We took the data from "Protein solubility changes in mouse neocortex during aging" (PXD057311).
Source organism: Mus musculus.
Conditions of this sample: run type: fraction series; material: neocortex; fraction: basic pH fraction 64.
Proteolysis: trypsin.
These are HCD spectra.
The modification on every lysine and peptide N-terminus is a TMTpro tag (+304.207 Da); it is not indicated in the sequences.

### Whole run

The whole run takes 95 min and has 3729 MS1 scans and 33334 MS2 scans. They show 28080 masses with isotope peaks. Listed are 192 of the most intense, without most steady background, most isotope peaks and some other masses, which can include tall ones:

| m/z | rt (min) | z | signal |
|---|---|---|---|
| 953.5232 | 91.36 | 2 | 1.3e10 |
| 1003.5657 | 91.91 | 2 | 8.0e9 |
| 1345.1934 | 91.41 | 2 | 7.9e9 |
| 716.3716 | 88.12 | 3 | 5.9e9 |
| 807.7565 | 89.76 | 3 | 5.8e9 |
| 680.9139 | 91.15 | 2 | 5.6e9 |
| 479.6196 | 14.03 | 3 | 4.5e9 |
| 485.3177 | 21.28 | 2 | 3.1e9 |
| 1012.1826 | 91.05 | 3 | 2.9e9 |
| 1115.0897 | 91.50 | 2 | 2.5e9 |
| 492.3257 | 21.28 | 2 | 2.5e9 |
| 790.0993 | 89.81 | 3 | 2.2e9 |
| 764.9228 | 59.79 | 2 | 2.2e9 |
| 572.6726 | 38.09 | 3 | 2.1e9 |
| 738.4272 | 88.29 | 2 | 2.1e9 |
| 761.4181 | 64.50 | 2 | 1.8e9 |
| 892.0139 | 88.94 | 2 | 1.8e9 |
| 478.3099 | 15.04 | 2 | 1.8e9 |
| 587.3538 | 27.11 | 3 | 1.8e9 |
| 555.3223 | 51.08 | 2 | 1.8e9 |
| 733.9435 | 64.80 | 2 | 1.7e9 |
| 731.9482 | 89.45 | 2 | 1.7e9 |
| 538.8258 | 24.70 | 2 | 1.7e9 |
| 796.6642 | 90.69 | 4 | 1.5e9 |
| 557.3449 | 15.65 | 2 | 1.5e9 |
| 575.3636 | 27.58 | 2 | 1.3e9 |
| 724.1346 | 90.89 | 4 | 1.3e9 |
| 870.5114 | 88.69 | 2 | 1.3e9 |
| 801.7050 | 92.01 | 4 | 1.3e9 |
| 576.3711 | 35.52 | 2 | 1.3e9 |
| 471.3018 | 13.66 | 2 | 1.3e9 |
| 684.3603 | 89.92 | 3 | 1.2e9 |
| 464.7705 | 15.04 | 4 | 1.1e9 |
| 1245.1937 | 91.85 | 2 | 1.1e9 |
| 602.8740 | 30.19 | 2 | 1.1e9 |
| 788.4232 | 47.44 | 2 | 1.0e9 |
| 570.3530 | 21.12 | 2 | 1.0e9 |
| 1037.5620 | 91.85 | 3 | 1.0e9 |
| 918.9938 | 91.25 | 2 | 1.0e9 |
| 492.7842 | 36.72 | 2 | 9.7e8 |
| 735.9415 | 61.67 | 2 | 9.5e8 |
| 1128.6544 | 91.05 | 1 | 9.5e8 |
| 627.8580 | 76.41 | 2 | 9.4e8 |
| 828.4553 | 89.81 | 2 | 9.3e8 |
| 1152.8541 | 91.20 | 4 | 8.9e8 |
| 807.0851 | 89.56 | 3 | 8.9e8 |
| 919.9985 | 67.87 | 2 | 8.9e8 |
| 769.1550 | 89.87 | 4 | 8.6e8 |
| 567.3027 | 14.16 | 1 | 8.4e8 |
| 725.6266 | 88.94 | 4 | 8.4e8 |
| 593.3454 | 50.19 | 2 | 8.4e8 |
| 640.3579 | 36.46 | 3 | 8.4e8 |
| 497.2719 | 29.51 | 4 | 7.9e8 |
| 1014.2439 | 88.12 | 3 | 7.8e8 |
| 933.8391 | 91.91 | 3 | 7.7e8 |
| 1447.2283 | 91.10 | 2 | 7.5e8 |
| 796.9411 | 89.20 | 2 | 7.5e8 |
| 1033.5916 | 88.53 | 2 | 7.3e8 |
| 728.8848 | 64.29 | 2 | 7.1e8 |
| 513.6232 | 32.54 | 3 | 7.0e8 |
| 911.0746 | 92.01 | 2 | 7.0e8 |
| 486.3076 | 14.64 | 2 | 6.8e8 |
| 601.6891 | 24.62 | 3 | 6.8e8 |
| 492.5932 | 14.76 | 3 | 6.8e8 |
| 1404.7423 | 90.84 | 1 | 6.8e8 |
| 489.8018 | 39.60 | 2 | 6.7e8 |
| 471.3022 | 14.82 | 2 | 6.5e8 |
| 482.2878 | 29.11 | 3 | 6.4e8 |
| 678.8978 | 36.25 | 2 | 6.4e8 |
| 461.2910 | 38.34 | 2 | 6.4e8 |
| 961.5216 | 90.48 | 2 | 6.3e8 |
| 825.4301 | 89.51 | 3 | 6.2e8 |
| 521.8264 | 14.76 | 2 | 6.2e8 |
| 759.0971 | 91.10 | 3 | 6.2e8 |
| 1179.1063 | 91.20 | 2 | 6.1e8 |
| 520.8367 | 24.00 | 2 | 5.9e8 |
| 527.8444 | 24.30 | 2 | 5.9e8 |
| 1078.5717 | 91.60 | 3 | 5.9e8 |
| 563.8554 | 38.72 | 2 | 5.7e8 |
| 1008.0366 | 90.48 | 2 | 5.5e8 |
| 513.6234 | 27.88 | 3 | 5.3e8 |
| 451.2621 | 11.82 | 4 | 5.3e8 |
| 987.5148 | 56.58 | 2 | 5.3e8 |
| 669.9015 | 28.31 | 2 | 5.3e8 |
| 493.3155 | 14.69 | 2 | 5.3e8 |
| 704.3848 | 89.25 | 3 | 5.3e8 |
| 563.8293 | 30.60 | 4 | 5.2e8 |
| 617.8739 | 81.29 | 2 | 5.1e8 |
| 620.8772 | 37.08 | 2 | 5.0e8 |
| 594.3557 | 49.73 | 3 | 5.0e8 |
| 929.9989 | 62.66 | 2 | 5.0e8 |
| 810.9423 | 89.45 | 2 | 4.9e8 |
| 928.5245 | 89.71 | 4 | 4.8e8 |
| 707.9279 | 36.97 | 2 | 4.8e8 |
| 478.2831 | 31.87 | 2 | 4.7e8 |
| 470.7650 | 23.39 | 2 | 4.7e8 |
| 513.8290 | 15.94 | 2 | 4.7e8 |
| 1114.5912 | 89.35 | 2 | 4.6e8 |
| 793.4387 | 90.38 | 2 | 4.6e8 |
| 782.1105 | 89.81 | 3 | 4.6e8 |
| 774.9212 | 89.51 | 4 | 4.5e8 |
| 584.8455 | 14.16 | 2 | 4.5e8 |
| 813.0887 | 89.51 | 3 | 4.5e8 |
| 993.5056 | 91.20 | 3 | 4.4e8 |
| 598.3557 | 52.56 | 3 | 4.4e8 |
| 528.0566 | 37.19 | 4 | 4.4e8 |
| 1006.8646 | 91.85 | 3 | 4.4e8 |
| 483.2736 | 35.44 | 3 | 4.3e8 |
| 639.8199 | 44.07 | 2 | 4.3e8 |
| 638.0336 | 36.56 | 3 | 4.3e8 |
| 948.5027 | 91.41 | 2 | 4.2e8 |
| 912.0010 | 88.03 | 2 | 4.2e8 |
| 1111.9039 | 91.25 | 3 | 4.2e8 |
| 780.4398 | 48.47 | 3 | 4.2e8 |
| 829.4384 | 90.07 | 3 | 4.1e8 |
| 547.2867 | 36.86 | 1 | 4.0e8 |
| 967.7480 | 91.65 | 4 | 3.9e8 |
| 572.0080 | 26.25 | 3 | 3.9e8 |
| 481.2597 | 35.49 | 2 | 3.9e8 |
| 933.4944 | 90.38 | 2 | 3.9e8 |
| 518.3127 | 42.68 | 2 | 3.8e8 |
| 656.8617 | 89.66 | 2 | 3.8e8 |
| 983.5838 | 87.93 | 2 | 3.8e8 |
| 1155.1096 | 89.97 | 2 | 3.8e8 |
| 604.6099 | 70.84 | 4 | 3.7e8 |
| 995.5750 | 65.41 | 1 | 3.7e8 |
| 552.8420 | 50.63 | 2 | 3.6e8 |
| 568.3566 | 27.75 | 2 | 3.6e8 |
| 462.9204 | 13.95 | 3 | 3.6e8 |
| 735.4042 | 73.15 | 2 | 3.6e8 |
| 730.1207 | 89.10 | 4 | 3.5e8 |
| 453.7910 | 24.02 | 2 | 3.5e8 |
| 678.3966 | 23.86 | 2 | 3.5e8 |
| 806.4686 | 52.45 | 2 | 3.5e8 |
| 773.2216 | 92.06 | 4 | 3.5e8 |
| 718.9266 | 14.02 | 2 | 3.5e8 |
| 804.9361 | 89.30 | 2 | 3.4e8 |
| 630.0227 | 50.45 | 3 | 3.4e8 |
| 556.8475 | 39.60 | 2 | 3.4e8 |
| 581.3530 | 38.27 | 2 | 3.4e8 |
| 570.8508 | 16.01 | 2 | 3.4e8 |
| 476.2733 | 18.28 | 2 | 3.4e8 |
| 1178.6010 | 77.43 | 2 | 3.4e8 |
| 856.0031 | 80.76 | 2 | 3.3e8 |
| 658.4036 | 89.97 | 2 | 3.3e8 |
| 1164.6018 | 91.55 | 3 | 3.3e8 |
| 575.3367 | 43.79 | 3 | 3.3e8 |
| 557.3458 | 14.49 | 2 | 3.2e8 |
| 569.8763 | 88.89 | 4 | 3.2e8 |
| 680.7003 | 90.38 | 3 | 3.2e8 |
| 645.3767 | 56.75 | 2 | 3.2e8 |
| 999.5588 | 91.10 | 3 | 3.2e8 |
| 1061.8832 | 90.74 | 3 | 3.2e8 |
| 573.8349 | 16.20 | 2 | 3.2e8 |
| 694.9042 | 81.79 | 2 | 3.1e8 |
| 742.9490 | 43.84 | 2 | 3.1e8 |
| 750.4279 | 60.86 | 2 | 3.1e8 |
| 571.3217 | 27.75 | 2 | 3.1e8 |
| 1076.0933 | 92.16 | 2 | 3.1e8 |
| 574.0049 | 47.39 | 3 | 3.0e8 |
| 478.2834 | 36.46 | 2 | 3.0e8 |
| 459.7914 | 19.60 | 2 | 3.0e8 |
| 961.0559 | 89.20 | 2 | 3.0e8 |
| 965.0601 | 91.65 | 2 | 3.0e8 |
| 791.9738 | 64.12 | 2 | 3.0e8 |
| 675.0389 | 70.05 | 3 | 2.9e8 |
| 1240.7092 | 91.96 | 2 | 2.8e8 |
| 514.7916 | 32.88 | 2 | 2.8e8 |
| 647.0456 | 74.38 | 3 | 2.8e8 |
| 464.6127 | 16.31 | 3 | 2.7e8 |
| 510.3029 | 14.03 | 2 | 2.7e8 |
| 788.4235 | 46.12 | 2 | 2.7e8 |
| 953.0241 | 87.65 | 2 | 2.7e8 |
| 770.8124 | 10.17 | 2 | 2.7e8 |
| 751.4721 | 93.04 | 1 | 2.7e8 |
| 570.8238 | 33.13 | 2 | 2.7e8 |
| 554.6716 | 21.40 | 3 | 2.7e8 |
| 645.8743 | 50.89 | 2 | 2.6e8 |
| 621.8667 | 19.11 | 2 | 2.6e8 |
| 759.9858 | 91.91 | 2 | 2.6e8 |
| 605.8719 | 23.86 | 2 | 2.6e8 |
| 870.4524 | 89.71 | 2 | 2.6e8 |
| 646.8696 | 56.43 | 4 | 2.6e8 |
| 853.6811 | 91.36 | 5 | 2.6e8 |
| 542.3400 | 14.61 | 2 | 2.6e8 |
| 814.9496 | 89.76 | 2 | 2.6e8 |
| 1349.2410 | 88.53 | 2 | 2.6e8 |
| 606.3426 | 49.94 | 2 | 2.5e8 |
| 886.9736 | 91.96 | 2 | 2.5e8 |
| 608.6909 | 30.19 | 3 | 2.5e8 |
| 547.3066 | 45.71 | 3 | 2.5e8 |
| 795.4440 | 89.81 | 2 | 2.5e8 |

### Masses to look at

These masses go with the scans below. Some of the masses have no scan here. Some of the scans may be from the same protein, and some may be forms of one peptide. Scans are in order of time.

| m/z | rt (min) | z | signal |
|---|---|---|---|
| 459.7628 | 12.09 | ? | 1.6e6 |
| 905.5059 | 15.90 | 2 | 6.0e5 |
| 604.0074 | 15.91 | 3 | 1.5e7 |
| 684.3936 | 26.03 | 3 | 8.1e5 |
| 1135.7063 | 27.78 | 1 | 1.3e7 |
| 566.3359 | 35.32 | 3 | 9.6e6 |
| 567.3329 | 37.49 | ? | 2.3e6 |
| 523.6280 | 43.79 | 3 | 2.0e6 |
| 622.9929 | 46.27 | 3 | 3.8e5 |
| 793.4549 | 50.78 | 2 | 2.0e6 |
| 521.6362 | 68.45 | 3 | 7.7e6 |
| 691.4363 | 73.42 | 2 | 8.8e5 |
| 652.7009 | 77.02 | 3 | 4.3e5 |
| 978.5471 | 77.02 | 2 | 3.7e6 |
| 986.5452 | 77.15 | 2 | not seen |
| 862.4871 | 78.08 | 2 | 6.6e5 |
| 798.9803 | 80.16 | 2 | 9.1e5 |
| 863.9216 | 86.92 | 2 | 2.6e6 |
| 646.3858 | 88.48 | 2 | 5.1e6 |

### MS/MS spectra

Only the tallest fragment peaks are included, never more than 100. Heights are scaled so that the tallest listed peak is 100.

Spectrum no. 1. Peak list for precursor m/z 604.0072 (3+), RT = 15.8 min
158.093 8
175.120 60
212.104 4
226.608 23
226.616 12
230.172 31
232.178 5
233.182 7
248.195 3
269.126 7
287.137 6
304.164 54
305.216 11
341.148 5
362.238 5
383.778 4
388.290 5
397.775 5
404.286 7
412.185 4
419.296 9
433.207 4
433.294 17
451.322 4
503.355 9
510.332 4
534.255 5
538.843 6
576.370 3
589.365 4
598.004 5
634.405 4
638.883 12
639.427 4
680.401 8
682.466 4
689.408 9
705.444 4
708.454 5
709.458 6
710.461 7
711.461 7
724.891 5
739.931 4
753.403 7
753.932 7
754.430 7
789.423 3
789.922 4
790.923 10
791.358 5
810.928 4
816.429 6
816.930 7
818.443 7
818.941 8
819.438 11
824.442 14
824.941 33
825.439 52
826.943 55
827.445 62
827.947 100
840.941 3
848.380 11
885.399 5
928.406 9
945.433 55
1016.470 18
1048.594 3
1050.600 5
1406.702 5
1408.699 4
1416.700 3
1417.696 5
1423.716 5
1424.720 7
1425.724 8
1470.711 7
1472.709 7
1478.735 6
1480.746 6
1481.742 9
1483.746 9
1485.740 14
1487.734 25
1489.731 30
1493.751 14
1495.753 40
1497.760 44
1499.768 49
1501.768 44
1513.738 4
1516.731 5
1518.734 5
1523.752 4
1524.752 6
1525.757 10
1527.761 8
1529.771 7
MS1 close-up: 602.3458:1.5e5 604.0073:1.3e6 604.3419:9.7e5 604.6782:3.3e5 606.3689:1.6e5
Peak assignments:
y1 +R 175.120
y2 +E 304.164
y3 +E 433.207
y4 +T 534.255
y7 +GEA 791.358
y8 +G 848.380
y9 +P 945.433
y10 +A 1016.470
y11(2+) +K 724.891
b1 +G 362.238
b2(2+) +K 397.775
b3(2+) +A 433.294
b5(2+) +PG 510.332
b6(2+) +G 538.843
b8(2+) +EA 638.883
b9(2+) +T 689.408
b10(2+) +E 753.932
b11(2+) +E 818.443
y1-NH3 158.093
y2-NH3 287.137
y9-NH3 928.406
b9-H2O(2+) 680.401
precursor-H2O(3+) 598.004
PGG internal 212.104
PGGE internal 341.148
PGGEA internal 412.185
tag ion 305.216
b10(2+) 13C 754.430
b11(2+) 13C 818.941
b11(2+) 13C2 819.438
ID: GKAPGGEATEER, probability 99%

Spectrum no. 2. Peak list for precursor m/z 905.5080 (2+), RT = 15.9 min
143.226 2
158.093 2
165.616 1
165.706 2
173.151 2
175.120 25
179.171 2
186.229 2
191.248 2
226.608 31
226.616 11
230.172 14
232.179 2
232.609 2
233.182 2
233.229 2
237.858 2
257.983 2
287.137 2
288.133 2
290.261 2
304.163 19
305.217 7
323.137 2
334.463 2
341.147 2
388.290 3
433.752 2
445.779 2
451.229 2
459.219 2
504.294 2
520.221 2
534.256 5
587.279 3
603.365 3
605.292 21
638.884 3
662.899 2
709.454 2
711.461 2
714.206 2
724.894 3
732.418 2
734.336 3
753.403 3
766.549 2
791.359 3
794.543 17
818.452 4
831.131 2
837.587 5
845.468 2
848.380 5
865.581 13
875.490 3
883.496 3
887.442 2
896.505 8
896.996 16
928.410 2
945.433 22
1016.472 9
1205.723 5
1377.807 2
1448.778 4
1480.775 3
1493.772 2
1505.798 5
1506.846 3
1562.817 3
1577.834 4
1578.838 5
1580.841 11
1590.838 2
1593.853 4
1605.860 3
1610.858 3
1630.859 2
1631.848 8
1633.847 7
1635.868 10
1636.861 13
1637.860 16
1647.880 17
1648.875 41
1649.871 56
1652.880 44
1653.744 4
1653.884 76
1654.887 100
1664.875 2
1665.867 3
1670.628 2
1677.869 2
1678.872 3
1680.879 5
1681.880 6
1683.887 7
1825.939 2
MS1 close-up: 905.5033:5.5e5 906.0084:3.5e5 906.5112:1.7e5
The same neutral mass as scan 1, in a different charge state and at about the same time. Shared peaks include that scan's y1, y2, y4, y7, y8, y9, y10 and y11(2+).
Peak assignments:
y1 +R 175.120
y2 +E 304.163
y4 +TE 534.256
y5 +A 605.292
y6 +E 734.336
y7 +G 791.359
y8 +G 848.380
y9 +P 945.433
y10 +A 1016.472
y11 +K 1448.778
y11(2+) 724.894
b2 +GK 794.543
b3 +A 865.581
b7 1205.723
b7(2+) 603.365
b8(2+) +A 638.884
b9 +T 1377.807
b10 +E 1506.846
b11(2+) +E 818.452
y1-NH3 158.093
y2-NH3 287.137
y5-H2O 587.279
y9-NH3 928.410
a2 766.549
a3 837.587
precursor-H2O(2+) 896.505
precursor-NH3(2+) 896.996
PGGE internal 341.147
tag ion 305.217
ID: GKAPGGEATEER, probability 99%

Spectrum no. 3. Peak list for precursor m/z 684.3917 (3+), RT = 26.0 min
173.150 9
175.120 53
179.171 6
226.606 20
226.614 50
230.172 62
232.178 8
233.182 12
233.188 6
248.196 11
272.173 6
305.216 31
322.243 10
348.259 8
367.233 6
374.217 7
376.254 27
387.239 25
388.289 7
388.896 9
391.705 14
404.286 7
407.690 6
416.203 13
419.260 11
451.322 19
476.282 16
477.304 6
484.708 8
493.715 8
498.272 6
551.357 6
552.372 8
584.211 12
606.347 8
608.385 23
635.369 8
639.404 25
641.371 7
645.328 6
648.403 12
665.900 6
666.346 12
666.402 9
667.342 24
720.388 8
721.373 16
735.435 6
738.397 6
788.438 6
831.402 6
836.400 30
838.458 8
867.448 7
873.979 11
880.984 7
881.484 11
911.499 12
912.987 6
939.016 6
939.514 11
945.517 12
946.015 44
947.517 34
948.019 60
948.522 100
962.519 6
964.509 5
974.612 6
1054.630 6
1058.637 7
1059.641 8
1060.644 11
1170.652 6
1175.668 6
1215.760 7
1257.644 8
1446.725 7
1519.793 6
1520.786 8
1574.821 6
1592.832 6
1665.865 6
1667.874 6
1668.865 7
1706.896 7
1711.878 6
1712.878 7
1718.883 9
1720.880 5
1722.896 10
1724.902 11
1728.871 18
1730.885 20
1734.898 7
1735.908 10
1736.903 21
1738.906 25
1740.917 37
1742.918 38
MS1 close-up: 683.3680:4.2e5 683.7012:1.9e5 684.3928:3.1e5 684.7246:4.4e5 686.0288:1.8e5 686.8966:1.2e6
Peak assignments:
y1 +K 451.322
y2 +T 552.372
y3 +S 639.404
y6 +SGK 1215.760
y6(2+) 608.385
y7(2+) +D 665.900
y10(2+) +TED 838.458
b1 +A 376.254
b2 +T 477.304
b3 +E 606.347
b4 +D 721.373
b5 +D 836.400
a1 348.259
tag ion 305.216
y7(2+) 13C 666.402
ID: ATEDDSGKSTK, probability 90%

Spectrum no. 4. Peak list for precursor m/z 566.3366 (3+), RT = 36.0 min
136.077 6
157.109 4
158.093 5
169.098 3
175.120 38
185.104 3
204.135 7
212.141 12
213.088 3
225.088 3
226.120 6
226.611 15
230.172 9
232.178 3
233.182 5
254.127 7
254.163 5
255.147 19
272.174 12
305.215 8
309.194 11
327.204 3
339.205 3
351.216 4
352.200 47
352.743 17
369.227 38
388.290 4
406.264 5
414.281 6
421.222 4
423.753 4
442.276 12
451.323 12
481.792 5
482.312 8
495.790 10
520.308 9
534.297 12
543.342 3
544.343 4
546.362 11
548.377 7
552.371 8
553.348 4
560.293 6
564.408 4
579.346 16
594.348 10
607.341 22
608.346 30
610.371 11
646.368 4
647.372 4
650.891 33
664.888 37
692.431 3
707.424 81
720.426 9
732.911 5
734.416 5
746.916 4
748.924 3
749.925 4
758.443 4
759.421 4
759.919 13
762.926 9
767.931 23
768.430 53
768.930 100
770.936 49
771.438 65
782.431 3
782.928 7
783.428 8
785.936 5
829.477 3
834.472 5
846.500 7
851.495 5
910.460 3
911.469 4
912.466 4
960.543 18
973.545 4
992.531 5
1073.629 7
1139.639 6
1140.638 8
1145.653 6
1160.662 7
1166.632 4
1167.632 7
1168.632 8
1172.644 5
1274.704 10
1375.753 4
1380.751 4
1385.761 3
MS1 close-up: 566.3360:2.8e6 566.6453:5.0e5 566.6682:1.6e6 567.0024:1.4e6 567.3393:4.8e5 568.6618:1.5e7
Peak assignments:
y1 +R 175.120
y2 +P 272.174
y3 +P 369.227
y4 +L 482.312
y5 +A 553.348
y6 +G 610.371
y7 +P 707.424
y12(2+) 646.368
b1 +T 406.264
b2 +N 520.308
b3 +S 607.341
b4 +L 720.426
b5 +N 834.472
b6(2+) +R 495.790
b9(2+) +PGA 608.346
b10(2+) +L 664.888
y1-H2O 157.109
y1-NH3 158.093
y2-H2O 254.163
y2-NH3 255.147
y3-H2O 351.216
y3-NH3 352.200
y8-NH3 846.500
y8-NH3(2+) 423.753
y9-NH3 960.543
y10-NH3 1073.629
y11-NH3 1160.662
y12-NH3 1274.704
b6-NH3 973.545
a3 579.346
a4 692.431
PGA internal 226.120
PGAL internal 339.205
tag ion 305.215
ID: TNSLNRPGALPPR, probability 99%

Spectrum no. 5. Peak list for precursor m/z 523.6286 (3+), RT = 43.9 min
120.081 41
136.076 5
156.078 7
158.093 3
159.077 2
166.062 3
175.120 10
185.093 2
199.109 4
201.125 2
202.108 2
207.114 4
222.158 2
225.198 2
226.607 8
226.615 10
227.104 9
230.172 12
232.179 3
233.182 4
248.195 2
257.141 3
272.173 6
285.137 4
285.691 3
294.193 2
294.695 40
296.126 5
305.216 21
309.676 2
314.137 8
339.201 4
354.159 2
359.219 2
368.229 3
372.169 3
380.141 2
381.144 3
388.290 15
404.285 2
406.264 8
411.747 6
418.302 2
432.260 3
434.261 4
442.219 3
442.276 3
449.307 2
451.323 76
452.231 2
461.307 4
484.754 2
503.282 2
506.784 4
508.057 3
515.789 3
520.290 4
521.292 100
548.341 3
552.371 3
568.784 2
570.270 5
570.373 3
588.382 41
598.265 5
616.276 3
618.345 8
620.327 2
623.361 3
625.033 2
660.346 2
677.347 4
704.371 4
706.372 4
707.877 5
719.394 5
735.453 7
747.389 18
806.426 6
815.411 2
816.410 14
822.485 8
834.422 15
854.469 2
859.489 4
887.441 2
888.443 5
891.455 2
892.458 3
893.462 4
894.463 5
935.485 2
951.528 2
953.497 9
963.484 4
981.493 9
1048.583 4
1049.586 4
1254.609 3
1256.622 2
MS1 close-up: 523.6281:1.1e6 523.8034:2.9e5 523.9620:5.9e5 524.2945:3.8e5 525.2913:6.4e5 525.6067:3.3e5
Peak assignments:
y1 +K 451.323
y2 +H 588.382
y2(2+) 294.695
y3 +F 735.453
y3(2+) 368.229
y4 +S 822.485
y4(2+) 411.747
y5 +E 951.528
y6 +P 1048.583
b1 +T 406.264
b2 +D 521.292
b3 +P 618.345
b4 +E 747.389
b5 +S 834.422
b6 +F 981.493
y2-H2O 570.373
y6-H2O(2+) 515.789
b2-H2O 503.282
b5-H2O 816.410
b6-H2O 963.484
a4 719.394
a5 806.426
a6 953.497
PE-CO internal 199.109
PE internal 227.104
FH-CO internal 257.141
FH internal 285.137
PES-H2O internal 296.126
PES internal 314.137
SFH-H2O internal 354.159
SFH internal 372.169
PESFH internal 598.265
imm(F) 120.081
tag ion 305.216
y6 13C 1049.586
ID: TDPESFHK, probability 99%

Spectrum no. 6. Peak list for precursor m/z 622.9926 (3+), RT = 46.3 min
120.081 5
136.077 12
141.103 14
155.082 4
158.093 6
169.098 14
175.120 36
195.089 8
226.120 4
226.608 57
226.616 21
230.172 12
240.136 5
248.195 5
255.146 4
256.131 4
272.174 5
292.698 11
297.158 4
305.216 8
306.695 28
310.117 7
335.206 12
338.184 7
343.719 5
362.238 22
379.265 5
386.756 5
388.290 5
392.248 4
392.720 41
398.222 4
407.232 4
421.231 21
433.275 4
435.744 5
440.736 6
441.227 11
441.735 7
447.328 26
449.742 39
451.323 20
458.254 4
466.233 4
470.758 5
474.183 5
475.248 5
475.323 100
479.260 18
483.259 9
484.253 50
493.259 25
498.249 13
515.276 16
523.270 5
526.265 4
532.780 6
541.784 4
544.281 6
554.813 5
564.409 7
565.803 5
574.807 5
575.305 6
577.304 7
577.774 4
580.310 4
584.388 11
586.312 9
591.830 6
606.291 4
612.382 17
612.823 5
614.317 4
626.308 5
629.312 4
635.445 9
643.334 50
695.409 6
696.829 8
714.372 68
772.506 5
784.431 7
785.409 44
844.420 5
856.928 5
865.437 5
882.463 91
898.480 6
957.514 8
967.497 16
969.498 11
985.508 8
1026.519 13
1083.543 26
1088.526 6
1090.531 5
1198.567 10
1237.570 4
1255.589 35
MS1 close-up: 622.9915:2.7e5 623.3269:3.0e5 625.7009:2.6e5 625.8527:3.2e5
Peak assignments:
y1 +R 175.120
y3 +PW 458.254
y4 +G 515.276
y5 +A 586.312
y6 +G 643.334
y7 +A 714.372
y8 +A 785.409
y9 +P 882.463
y9(2+) 441.735
y10 +S 969.498
y11 +G 1026.519
y12 +G 1083.543
y13 +D 1198.567
y14 +G 1255.589
y15(2+) +H 696.829
b1 +G 362.238
b2 +L 475.323
b3 +H 612.382
b3(2+) 306.695
b4(2+) +G 335.206
b5 +D 784.431
b5(2+) 392.720
b6(2+) +G 421.231
b7 +G 898.480
b7(2+) 449.742
b8 +S 985.508
b8(2+) 493.259
b9(2+) +P 541.784
b10(2+) +A 577.304
b11(2+) +A 612.823
y1-NH3 158.093
y3-NH3 441.227
y4-NH3 498.249
y6-NH3 626.308
y9-NH3 865.437
y14-H2O 1237.570
b7-H2O(2+) 440.736
b8-H2O 967.497
b8-H2O(2+) 484.253
b9-H2O(2+) 532.780
a2 447.328
a3 584.388
a8 957.514
PA-CO internal 141.103
GP internal 155.082
PA internal 169.098
HG internal 195.089
AGP internal 226.120
PAA internal 240.136
SPA internal 256.131
PAAG internal 297.158
HGD internal 310.117
tag ion 305.216
ID: GLHGDGGSPAAGAGPWR, probability 98%

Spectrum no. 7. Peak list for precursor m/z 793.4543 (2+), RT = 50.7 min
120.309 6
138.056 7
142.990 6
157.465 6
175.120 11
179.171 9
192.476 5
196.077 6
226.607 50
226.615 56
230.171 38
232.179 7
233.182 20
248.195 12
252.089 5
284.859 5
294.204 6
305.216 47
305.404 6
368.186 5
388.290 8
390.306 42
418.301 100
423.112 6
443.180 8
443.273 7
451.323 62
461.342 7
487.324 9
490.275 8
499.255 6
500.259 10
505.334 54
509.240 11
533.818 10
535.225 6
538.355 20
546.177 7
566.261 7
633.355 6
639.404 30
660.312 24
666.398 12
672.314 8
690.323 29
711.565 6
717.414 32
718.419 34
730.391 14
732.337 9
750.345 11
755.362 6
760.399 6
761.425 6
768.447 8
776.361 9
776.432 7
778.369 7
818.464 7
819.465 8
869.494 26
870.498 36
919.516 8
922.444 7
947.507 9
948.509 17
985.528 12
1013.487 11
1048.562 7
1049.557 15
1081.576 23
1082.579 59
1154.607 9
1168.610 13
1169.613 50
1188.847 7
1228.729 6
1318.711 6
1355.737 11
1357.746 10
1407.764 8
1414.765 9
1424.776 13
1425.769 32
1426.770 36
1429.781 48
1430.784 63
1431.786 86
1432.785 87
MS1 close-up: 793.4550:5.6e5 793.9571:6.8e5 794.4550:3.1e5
Peak assignments:
y1 +K 451.323
y2 +S 538.355
y3 +T 639.404
y4 +E 768.447
y5 +T 869.494
y7 +PD 1081.576
y8 +S 1168.610
b1 +I 418.301
b2 +S 505.334
b4 +PD 717.414
b5 +T 818.464
b6 +E 947.507
b7 +T 1048.562
b2-H2O 487.324
a1 390.306
a6 919.516
PDTE internal 443.180
tag ion 305.216
ID: ISPDTETSK, probability 99%

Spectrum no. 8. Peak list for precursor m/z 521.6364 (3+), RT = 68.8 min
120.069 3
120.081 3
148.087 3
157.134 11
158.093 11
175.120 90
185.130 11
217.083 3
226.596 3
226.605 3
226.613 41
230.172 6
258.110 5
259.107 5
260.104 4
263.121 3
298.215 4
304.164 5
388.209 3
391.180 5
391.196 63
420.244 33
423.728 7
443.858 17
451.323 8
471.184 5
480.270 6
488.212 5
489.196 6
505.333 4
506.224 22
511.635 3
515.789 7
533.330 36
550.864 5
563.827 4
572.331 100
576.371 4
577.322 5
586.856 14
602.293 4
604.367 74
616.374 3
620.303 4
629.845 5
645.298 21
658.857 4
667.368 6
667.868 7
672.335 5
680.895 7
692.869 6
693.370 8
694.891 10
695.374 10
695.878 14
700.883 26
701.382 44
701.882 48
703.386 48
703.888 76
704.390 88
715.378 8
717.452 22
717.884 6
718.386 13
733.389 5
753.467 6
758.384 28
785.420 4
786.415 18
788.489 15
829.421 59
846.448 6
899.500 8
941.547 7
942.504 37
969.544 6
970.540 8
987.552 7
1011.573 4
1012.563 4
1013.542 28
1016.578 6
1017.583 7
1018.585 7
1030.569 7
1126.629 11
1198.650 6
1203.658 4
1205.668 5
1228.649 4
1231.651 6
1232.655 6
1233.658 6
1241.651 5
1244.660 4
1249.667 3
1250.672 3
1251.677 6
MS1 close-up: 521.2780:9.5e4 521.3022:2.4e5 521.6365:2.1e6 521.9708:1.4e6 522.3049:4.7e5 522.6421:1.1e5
Peak assignments:
y1 +R 175.120
y2 +E 304.164
y3 +S 391.196
y4 +D 506.224
y6(2+) +IR 388.209
y7 +A 846.448
y7(2+) 423.728
y8(2+) +L 480.270
y9 +A 1030.569
y9(2+) 515.789
y10(2+) +L 572.331
b1 +D 420.244
b2 +L 533.330
b3 +A 604.367
b4 +L 717.452
b5 +A 788.489
b8(2+) +IRD 586.856
b10(2+) +SE 694.891
y1-NH3 158.093
y4-H2O 488.212
y4-NH3 489.196
y5-NH3 645.298
y6-NH3 758.384
y7-NH3 829.421
y8-NH3 942.504
y9-H2O 1012.563
y9-NH3 1013.542
y10-NH3 1126.629
a2 505.333
a3 576.371
LA-CO internal 157.134
LA internal 185.130
SE internal 217.083
LAL internal 298.215
ID: DLALAIRDSER, probability 99%

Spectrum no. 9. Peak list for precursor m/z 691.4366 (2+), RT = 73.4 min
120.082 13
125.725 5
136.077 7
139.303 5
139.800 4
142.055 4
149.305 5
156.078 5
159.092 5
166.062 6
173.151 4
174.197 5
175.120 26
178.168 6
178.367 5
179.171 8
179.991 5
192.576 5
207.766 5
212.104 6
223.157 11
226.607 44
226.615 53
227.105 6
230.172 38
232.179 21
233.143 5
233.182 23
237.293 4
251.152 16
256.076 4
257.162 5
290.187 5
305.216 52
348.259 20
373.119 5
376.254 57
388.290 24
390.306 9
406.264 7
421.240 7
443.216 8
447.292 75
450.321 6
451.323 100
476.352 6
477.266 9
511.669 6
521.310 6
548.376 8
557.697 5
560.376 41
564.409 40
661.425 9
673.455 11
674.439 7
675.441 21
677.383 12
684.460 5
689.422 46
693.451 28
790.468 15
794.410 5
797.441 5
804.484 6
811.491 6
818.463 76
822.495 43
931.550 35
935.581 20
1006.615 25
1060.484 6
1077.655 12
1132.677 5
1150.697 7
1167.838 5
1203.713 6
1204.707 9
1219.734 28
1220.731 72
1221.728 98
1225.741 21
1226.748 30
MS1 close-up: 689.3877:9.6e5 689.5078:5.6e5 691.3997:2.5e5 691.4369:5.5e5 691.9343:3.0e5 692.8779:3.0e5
Peak assignments:
y1 +K 451.323
y2 +L 564.409
y3 +E 693.451
y4 +E 822.495
y5 +I 935.581
y6 +A 1006.615
b1 +A 376.254
b2 +A 447.292
b3 +I 560.376
b4 +E 689.422
b5 +E 818.463
b6 +L 931.550
y3-H2O 675.441
y4-H2O 804.484
a1 348.259
a4 661.425
a5 790.468
AIEE internal 443.216
tag ion 305.216
ID: AAIEELK, probability 75% / AAIEEIK, probability 20%

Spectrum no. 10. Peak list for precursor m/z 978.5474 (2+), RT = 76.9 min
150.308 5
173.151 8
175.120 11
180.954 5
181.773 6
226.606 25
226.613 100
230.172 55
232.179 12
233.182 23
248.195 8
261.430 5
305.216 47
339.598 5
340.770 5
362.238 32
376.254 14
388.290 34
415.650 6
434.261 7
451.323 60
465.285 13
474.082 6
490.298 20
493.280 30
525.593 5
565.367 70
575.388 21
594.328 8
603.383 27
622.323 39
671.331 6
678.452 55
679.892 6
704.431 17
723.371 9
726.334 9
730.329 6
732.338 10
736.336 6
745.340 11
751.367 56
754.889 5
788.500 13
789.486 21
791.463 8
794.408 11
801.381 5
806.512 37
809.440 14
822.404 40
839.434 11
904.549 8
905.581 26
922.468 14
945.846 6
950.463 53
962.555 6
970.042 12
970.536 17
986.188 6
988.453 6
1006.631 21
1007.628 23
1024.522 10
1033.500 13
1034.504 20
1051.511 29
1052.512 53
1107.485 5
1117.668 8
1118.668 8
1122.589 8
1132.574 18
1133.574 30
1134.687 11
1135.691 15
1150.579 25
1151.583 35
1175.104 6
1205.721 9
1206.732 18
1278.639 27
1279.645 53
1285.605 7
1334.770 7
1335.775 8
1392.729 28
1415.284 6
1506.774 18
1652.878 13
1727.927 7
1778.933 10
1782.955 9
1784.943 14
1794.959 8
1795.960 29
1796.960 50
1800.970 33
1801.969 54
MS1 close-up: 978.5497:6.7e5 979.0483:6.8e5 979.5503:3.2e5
Peak assignments:
y1 +K 451.323
y2 +N 565.367
y3 +L 678.452
y4 +Q 806.512
y5 +V 905.581
y6 +T 1006.631
y7 +Q 1134.687
y8 +A 1205.721
y9 +E 1334.770
b1 +G 362.238
b2 +M 493.280
b3 +E 622.323
b4 +E 751.367
b5 +A 822.404
b6 +Q 950.463
b7 +T 1051.511
b8 +V 1150.579
b9 +Q 1278.639
y4-H2O 788.500
y4-NH3 789.486
y7-NH3 1117.668
b7-H2O 1033.500
b8-H2O 1132.574
a2 465.285
a3 594.328
a4 723.371
a5 794.408
a6 922.468
a8 1122.589
tag ion 305.216
y6 13C 1007.628
y7-NH3 13C 1118.668
y7 13C 1135.691
b8 13C 1151.583
y9 13C 1335.775
ID: GMEEAQTVQLNK, probability 99%

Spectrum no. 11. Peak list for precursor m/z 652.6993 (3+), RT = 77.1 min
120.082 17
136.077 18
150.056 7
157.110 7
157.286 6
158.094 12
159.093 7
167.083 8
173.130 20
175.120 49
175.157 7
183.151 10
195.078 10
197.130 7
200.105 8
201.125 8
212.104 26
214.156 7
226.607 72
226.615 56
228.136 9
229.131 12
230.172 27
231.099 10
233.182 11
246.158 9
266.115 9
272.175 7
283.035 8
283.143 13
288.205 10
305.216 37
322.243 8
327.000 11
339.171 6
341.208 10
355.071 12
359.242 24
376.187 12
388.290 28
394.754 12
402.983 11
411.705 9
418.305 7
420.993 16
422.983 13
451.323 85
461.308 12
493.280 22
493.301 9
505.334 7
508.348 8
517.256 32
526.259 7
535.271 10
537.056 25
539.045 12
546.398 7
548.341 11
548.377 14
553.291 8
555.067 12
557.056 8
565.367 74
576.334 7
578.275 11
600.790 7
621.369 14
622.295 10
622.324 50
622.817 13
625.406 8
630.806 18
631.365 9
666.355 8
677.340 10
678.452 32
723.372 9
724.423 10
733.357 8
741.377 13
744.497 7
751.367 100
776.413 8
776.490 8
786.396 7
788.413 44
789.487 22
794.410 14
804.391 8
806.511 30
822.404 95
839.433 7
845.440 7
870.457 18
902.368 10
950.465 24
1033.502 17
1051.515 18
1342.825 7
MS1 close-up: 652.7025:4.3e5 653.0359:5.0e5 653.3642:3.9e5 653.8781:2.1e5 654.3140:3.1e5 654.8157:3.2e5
The same neutral mass as scan 10, at another charge and at about the same time. The peaks in common include that scan's b4, b5, b6, b7, y1, y2, y3 and y4.
Peak assignments:
y1 +K 451.323
y2 +N 565.367
y3 +L 678.452
y4 +Q 806.511
b2 +GM 493.280
b3 +E 622.324
b4 +E 751.367
b5 +A 822.404
b6 +Q 950.465
b7 +T 1051.515
y2-NH3 548.341
y4-NH3 789.487
b4-H2O 733.357
b5-H2O 804.391
b7-H2O 1033.502
a4 723.372
a5 794.410
tag ion 305.216
ID: GMEEAQTVQLNK, probability 99%

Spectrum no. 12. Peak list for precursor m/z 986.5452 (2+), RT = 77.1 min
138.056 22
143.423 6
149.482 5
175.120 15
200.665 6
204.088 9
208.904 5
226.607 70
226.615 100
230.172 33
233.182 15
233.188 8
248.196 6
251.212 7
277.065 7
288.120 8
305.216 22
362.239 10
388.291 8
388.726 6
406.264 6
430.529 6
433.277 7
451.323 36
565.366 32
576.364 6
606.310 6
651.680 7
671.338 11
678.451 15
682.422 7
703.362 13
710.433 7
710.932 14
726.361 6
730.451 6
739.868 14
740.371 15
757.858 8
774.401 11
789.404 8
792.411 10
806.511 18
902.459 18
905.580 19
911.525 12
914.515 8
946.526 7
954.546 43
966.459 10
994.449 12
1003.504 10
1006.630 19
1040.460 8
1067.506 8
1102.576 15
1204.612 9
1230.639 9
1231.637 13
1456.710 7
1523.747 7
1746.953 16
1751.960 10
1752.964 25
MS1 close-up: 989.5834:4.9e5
Against scan 10, the neutral mass is about 16.00 Da heavier. Shared peaks include scan 10's b1, y1, y2, y3, y4, y5 and y6. Shifted by that mass: scan 10's b6 to 966.459, b7 to 1067.506.
Peak assignments:
y1 +K 451.323
y2 +N 565.366
y3 +L 678.451
y4 +Q 806.511
y5 +V 905.580
y6 +T 1006.630
b1 +G 362.239
b6 966.459
b7 +T 1067.506
b4-CH4SO 703.362
b5-CH4SO 774.401
b6-CH4SO 902.459
b7-CH4SO 1003.504
b8-CH4SO 1102.576
b9-CH4SO 1230.639
precursor-CH4SO(2+) 954.546
tag ion 305.216
b9-CH4SO 13C 1231.637
ID: GM[+15.9949]EEAQTVQLNK, probability 99%

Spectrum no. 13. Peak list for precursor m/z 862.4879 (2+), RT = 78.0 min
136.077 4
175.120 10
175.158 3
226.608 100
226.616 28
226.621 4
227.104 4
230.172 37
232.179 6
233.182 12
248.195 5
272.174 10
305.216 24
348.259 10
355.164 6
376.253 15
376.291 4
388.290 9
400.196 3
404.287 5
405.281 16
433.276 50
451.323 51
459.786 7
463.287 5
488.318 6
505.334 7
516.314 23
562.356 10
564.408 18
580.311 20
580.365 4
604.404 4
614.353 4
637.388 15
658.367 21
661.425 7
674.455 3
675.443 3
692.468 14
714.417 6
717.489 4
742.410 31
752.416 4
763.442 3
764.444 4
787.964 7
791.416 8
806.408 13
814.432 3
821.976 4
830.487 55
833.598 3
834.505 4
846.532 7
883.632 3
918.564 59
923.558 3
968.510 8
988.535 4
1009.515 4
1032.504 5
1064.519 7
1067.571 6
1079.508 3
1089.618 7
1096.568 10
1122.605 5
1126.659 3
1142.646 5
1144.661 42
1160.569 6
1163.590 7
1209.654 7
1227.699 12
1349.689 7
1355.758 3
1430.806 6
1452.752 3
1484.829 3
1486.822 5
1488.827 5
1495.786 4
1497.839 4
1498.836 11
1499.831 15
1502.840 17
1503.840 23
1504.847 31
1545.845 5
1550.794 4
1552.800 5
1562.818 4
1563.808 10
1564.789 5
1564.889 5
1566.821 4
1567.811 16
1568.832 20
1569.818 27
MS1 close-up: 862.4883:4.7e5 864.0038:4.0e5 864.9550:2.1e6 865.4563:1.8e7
Peak assignments:
y1 +K 451.323
y2 +L 564.408
y3 +Q 692.468
y5 +PE 918.564
y5(2+) 459.786
y7 +PE 1144.661
b1 +Q 433.276
b2 +M[+15.9949] 580.311
b4 +PE 806.408
b6 +PE 1032.504
b7 +Q 1160.569
y3-H2O 674.455
y3-NH3 675.443
y7-H2O 1126.659
y8-CH4SO 1227.699
b2-CH4SO 516.314
b4-CH4SO 742.410
b6-CH4SO 968.510
b7-CH4SO 1096.568
b8-CH4SO 1209.654
a1 405.281
precursor-CH4SO(2+) 830.487
PEQ internal 355.164
tag ion 305.216
ID: QM[+15.9949]PEPEQLK, probability 99%

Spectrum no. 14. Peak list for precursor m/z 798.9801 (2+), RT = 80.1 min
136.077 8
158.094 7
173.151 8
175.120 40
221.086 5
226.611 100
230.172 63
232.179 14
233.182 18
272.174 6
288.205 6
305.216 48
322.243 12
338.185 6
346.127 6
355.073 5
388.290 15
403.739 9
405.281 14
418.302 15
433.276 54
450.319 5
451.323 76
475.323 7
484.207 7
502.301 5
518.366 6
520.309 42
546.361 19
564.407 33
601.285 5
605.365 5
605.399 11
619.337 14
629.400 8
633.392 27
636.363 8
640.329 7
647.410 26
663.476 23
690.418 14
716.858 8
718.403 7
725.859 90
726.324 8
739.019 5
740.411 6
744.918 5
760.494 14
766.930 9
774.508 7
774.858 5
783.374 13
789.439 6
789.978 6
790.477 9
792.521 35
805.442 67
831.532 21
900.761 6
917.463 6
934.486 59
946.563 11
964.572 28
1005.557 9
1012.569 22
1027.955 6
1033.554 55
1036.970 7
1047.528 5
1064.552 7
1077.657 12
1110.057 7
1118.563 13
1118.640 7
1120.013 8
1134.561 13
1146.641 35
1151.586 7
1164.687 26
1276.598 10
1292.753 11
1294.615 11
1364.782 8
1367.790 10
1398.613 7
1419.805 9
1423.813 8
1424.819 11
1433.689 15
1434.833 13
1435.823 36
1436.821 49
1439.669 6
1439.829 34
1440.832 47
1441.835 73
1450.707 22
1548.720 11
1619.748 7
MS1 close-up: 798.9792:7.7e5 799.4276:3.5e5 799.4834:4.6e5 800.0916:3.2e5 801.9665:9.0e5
Peak assignments:
y1 +K 451.323
y2 +L 564.407
y3 +V 663.476
y4 +E 792.521
y6 +GD 964.572
y7 +L 1077.657
y8 +S 1164.687
b1 +Q 433.276
b2 +S 520.309
b3 +L 633.392
b4 +G 690.418
b5 +D 805.442
b6 +E 934.486
b7 +V 1033.554
b8 +L 1146.641
y4-H2O 774.508
y6-H2O 946.563
b2-H2O 502.301
b6-NH3 917.463
a1 405.281
a3 605.399
a7 1005.557
a8 1118.640
precursor-H2O(2+) 789.978
tag ion 305.216
precursor-H2O(2+) 13C 790.477
ID: QSLGDEVLK, probability 99%

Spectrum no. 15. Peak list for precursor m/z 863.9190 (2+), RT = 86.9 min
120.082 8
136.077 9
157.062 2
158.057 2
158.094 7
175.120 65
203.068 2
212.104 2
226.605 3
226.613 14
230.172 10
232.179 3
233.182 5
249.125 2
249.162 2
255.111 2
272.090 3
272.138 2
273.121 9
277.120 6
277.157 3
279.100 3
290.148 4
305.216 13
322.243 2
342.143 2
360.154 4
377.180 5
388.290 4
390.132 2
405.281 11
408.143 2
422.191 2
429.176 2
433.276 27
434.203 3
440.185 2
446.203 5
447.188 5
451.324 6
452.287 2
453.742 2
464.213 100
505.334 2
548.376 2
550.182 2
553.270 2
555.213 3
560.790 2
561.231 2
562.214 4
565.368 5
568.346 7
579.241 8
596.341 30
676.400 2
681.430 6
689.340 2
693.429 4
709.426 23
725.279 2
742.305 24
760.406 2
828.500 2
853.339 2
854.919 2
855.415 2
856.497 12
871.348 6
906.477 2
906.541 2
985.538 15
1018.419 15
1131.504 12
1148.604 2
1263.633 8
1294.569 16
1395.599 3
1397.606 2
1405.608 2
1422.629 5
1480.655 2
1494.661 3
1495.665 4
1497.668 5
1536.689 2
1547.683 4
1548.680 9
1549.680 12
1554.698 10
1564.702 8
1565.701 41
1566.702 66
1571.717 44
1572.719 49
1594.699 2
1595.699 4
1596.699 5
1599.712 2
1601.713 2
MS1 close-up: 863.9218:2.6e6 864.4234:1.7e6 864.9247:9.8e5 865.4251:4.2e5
Peak assignments:
y1 +R 175.120
y2 +D 290.148
y3 +S 377.180
y4 +S 464.213
y5 +D 579.241
y6 +Y 742.305
y7 +E 871.348
y8 +F 1018.419
y9 +I 1131.504
y10 +Y 1294.569
b1 +Q 433.276
b2 +Y 596.341
b3 +I 709.426
b4 +F 856.497
b5 +E 985.538
b6 +Y 1148.604
b7 +D 1263.633
y1-NH3 158.094
y2-H2O 272.138
y2-NH3 273.121
y3-NH3 360.154
y4-H2O 446.203
y4-NH3 447.188
y5-H2O 561.231
y5-NH3 562.214
y6-NH3 725.279
y7-H2O 853.339
a1 405.281
a2 568.346
a3 681.430
a4 828.500
precursor-H2O(2+) 854.919
precursor-NH3(2+) 855.415
DS internal 203.068
FE-CO internal 249.125
YI-CO internal 249.162
FE internal 277.120
YI internal 277.157
YD internal 279.100
EYD-H2O internal 390.132
EYD internal 408.143
FEY internal 440.185
YIFE internal 553.270
FEYD internal 555.213
imm(F) 120.082
imm(Y) 136.077
tag ion 305.216
ID: QYIFEYDSSDR, probability 99%

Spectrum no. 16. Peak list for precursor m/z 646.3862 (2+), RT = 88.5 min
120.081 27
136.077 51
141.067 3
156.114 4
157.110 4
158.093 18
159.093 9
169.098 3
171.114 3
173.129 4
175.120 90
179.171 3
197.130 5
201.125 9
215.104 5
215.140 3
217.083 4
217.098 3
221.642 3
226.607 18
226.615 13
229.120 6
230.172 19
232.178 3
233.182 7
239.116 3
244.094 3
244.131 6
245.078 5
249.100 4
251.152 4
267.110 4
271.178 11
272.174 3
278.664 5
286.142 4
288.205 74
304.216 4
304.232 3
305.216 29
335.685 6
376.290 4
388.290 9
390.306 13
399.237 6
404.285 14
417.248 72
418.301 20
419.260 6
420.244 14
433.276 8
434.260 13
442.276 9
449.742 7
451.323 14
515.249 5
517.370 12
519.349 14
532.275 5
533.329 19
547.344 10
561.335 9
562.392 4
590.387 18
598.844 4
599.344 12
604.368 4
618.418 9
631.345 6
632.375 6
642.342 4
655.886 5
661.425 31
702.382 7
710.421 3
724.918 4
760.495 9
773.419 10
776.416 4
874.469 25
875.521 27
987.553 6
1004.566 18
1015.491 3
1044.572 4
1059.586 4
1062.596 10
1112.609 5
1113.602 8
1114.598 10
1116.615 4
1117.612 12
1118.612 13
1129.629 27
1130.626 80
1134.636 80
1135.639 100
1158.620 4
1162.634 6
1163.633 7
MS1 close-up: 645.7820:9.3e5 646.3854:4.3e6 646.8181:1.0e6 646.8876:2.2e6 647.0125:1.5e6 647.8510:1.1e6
Peak assignments:
y1 +R 175.120
y2 +L 288.205
y3 +E 417.248
y4 +D 532.275
y5 +V 631.345
y6 +A 702.382
y7 +A 773.419
y8 +T 874.469
b1 +L 418.301
b2 +T 519.349
b3 +A 590.387
b4 +A 661.425
b5 +V 760.495
b6 +D 875.521
b7 +E 1004.566
y1-H2O 157.110
y1-NH3 158.093
y2-NH3 271.178
y3-H2O 399.237
y4-NH3 515.249
a1 390.306
a3 562.392
TAA internal 244.131
AVD internal 286.142
tag ion 305.216
ID: LTAAVDELR, probability 99%

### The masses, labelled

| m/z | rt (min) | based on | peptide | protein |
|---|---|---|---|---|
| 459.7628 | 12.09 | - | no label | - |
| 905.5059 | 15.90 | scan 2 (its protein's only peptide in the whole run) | GKAPGGEATEER | Plch2 (or a close relative) (rests on one peptide) |
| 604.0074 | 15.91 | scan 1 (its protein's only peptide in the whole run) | GKAPGGEATEER | Plch2 (or a close relative) (rests on one peptide) |
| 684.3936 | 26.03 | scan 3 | ATEDDSGKSTK | Tgoln1 (or a close relative) |
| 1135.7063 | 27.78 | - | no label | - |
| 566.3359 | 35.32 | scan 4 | TNSLNRPGALPPR | Sh3kbp1 |
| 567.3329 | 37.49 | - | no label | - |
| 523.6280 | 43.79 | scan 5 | TDPESFHK | Nbas |
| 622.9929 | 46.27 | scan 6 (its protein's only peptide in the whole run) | GLHGDGGSPAAGAGPWR | Tmem260 (rests on one peptide) |
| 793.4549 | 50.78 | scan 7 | ISPDTETSK | Tgoln1 |
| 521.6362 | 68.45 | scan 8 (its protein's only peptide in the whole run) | DLALAIRDSER | Capg (rests on one peptide) |
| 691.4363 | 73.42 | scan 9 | AAIEELK (I or L uncertain) | Sh3kbp1 (or a close relative) |
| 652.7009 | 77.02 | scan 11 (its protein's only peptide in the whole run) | GMEEAQTVQLNK | Vps37b (rests on one peptide) |
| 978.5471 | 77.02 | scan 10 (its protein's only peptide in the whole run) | GMEEAQTVQLNK | Vps37b (rests on one peptide) |
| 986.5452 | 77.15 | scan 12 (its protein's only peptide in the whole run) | GM[+15.9949]EEAQTVQLNK | Vps37b (rests on one peptide) |
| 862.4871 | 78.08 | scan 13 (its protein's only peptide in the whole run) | QM[+15.9949]PEPEQLK | Diaph1 (rests on one peptide) |
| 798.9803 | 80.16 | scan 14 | QSLGDEVLK | Nbas |
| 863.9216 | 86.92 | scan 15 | QYIFEYDSSDR | Tenm2 |
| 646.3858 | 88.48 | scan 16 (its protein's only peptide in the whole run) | LTAAVDELR | Pecr (rests on one peptide) |

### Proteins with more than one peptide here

- Scans 3 and 7: 2 peptides of Trans-Golgi network integral membrane protein 1 (Tgoln1, Q62313). These scans cover residues 161-171 and 181-189 of its 353 residues. 1 of the peptides could also come from a close relative.
- Scans 4 and 9: 2 peptides of SH3 domain-containing kinase-binding protein 1 (Sh3kbp1, Q8R550). These scans cover residues 452-464 and 651-657 of its 709 residues. 1 of the peptides could also come from a close relative.
- Scans 5 and 14: 2 peptides of Neuroblastoma amplified sequence (Nbas, E9Q411). These scans cover residues 1719-1726 and 2199-2207 of its 2356 residues.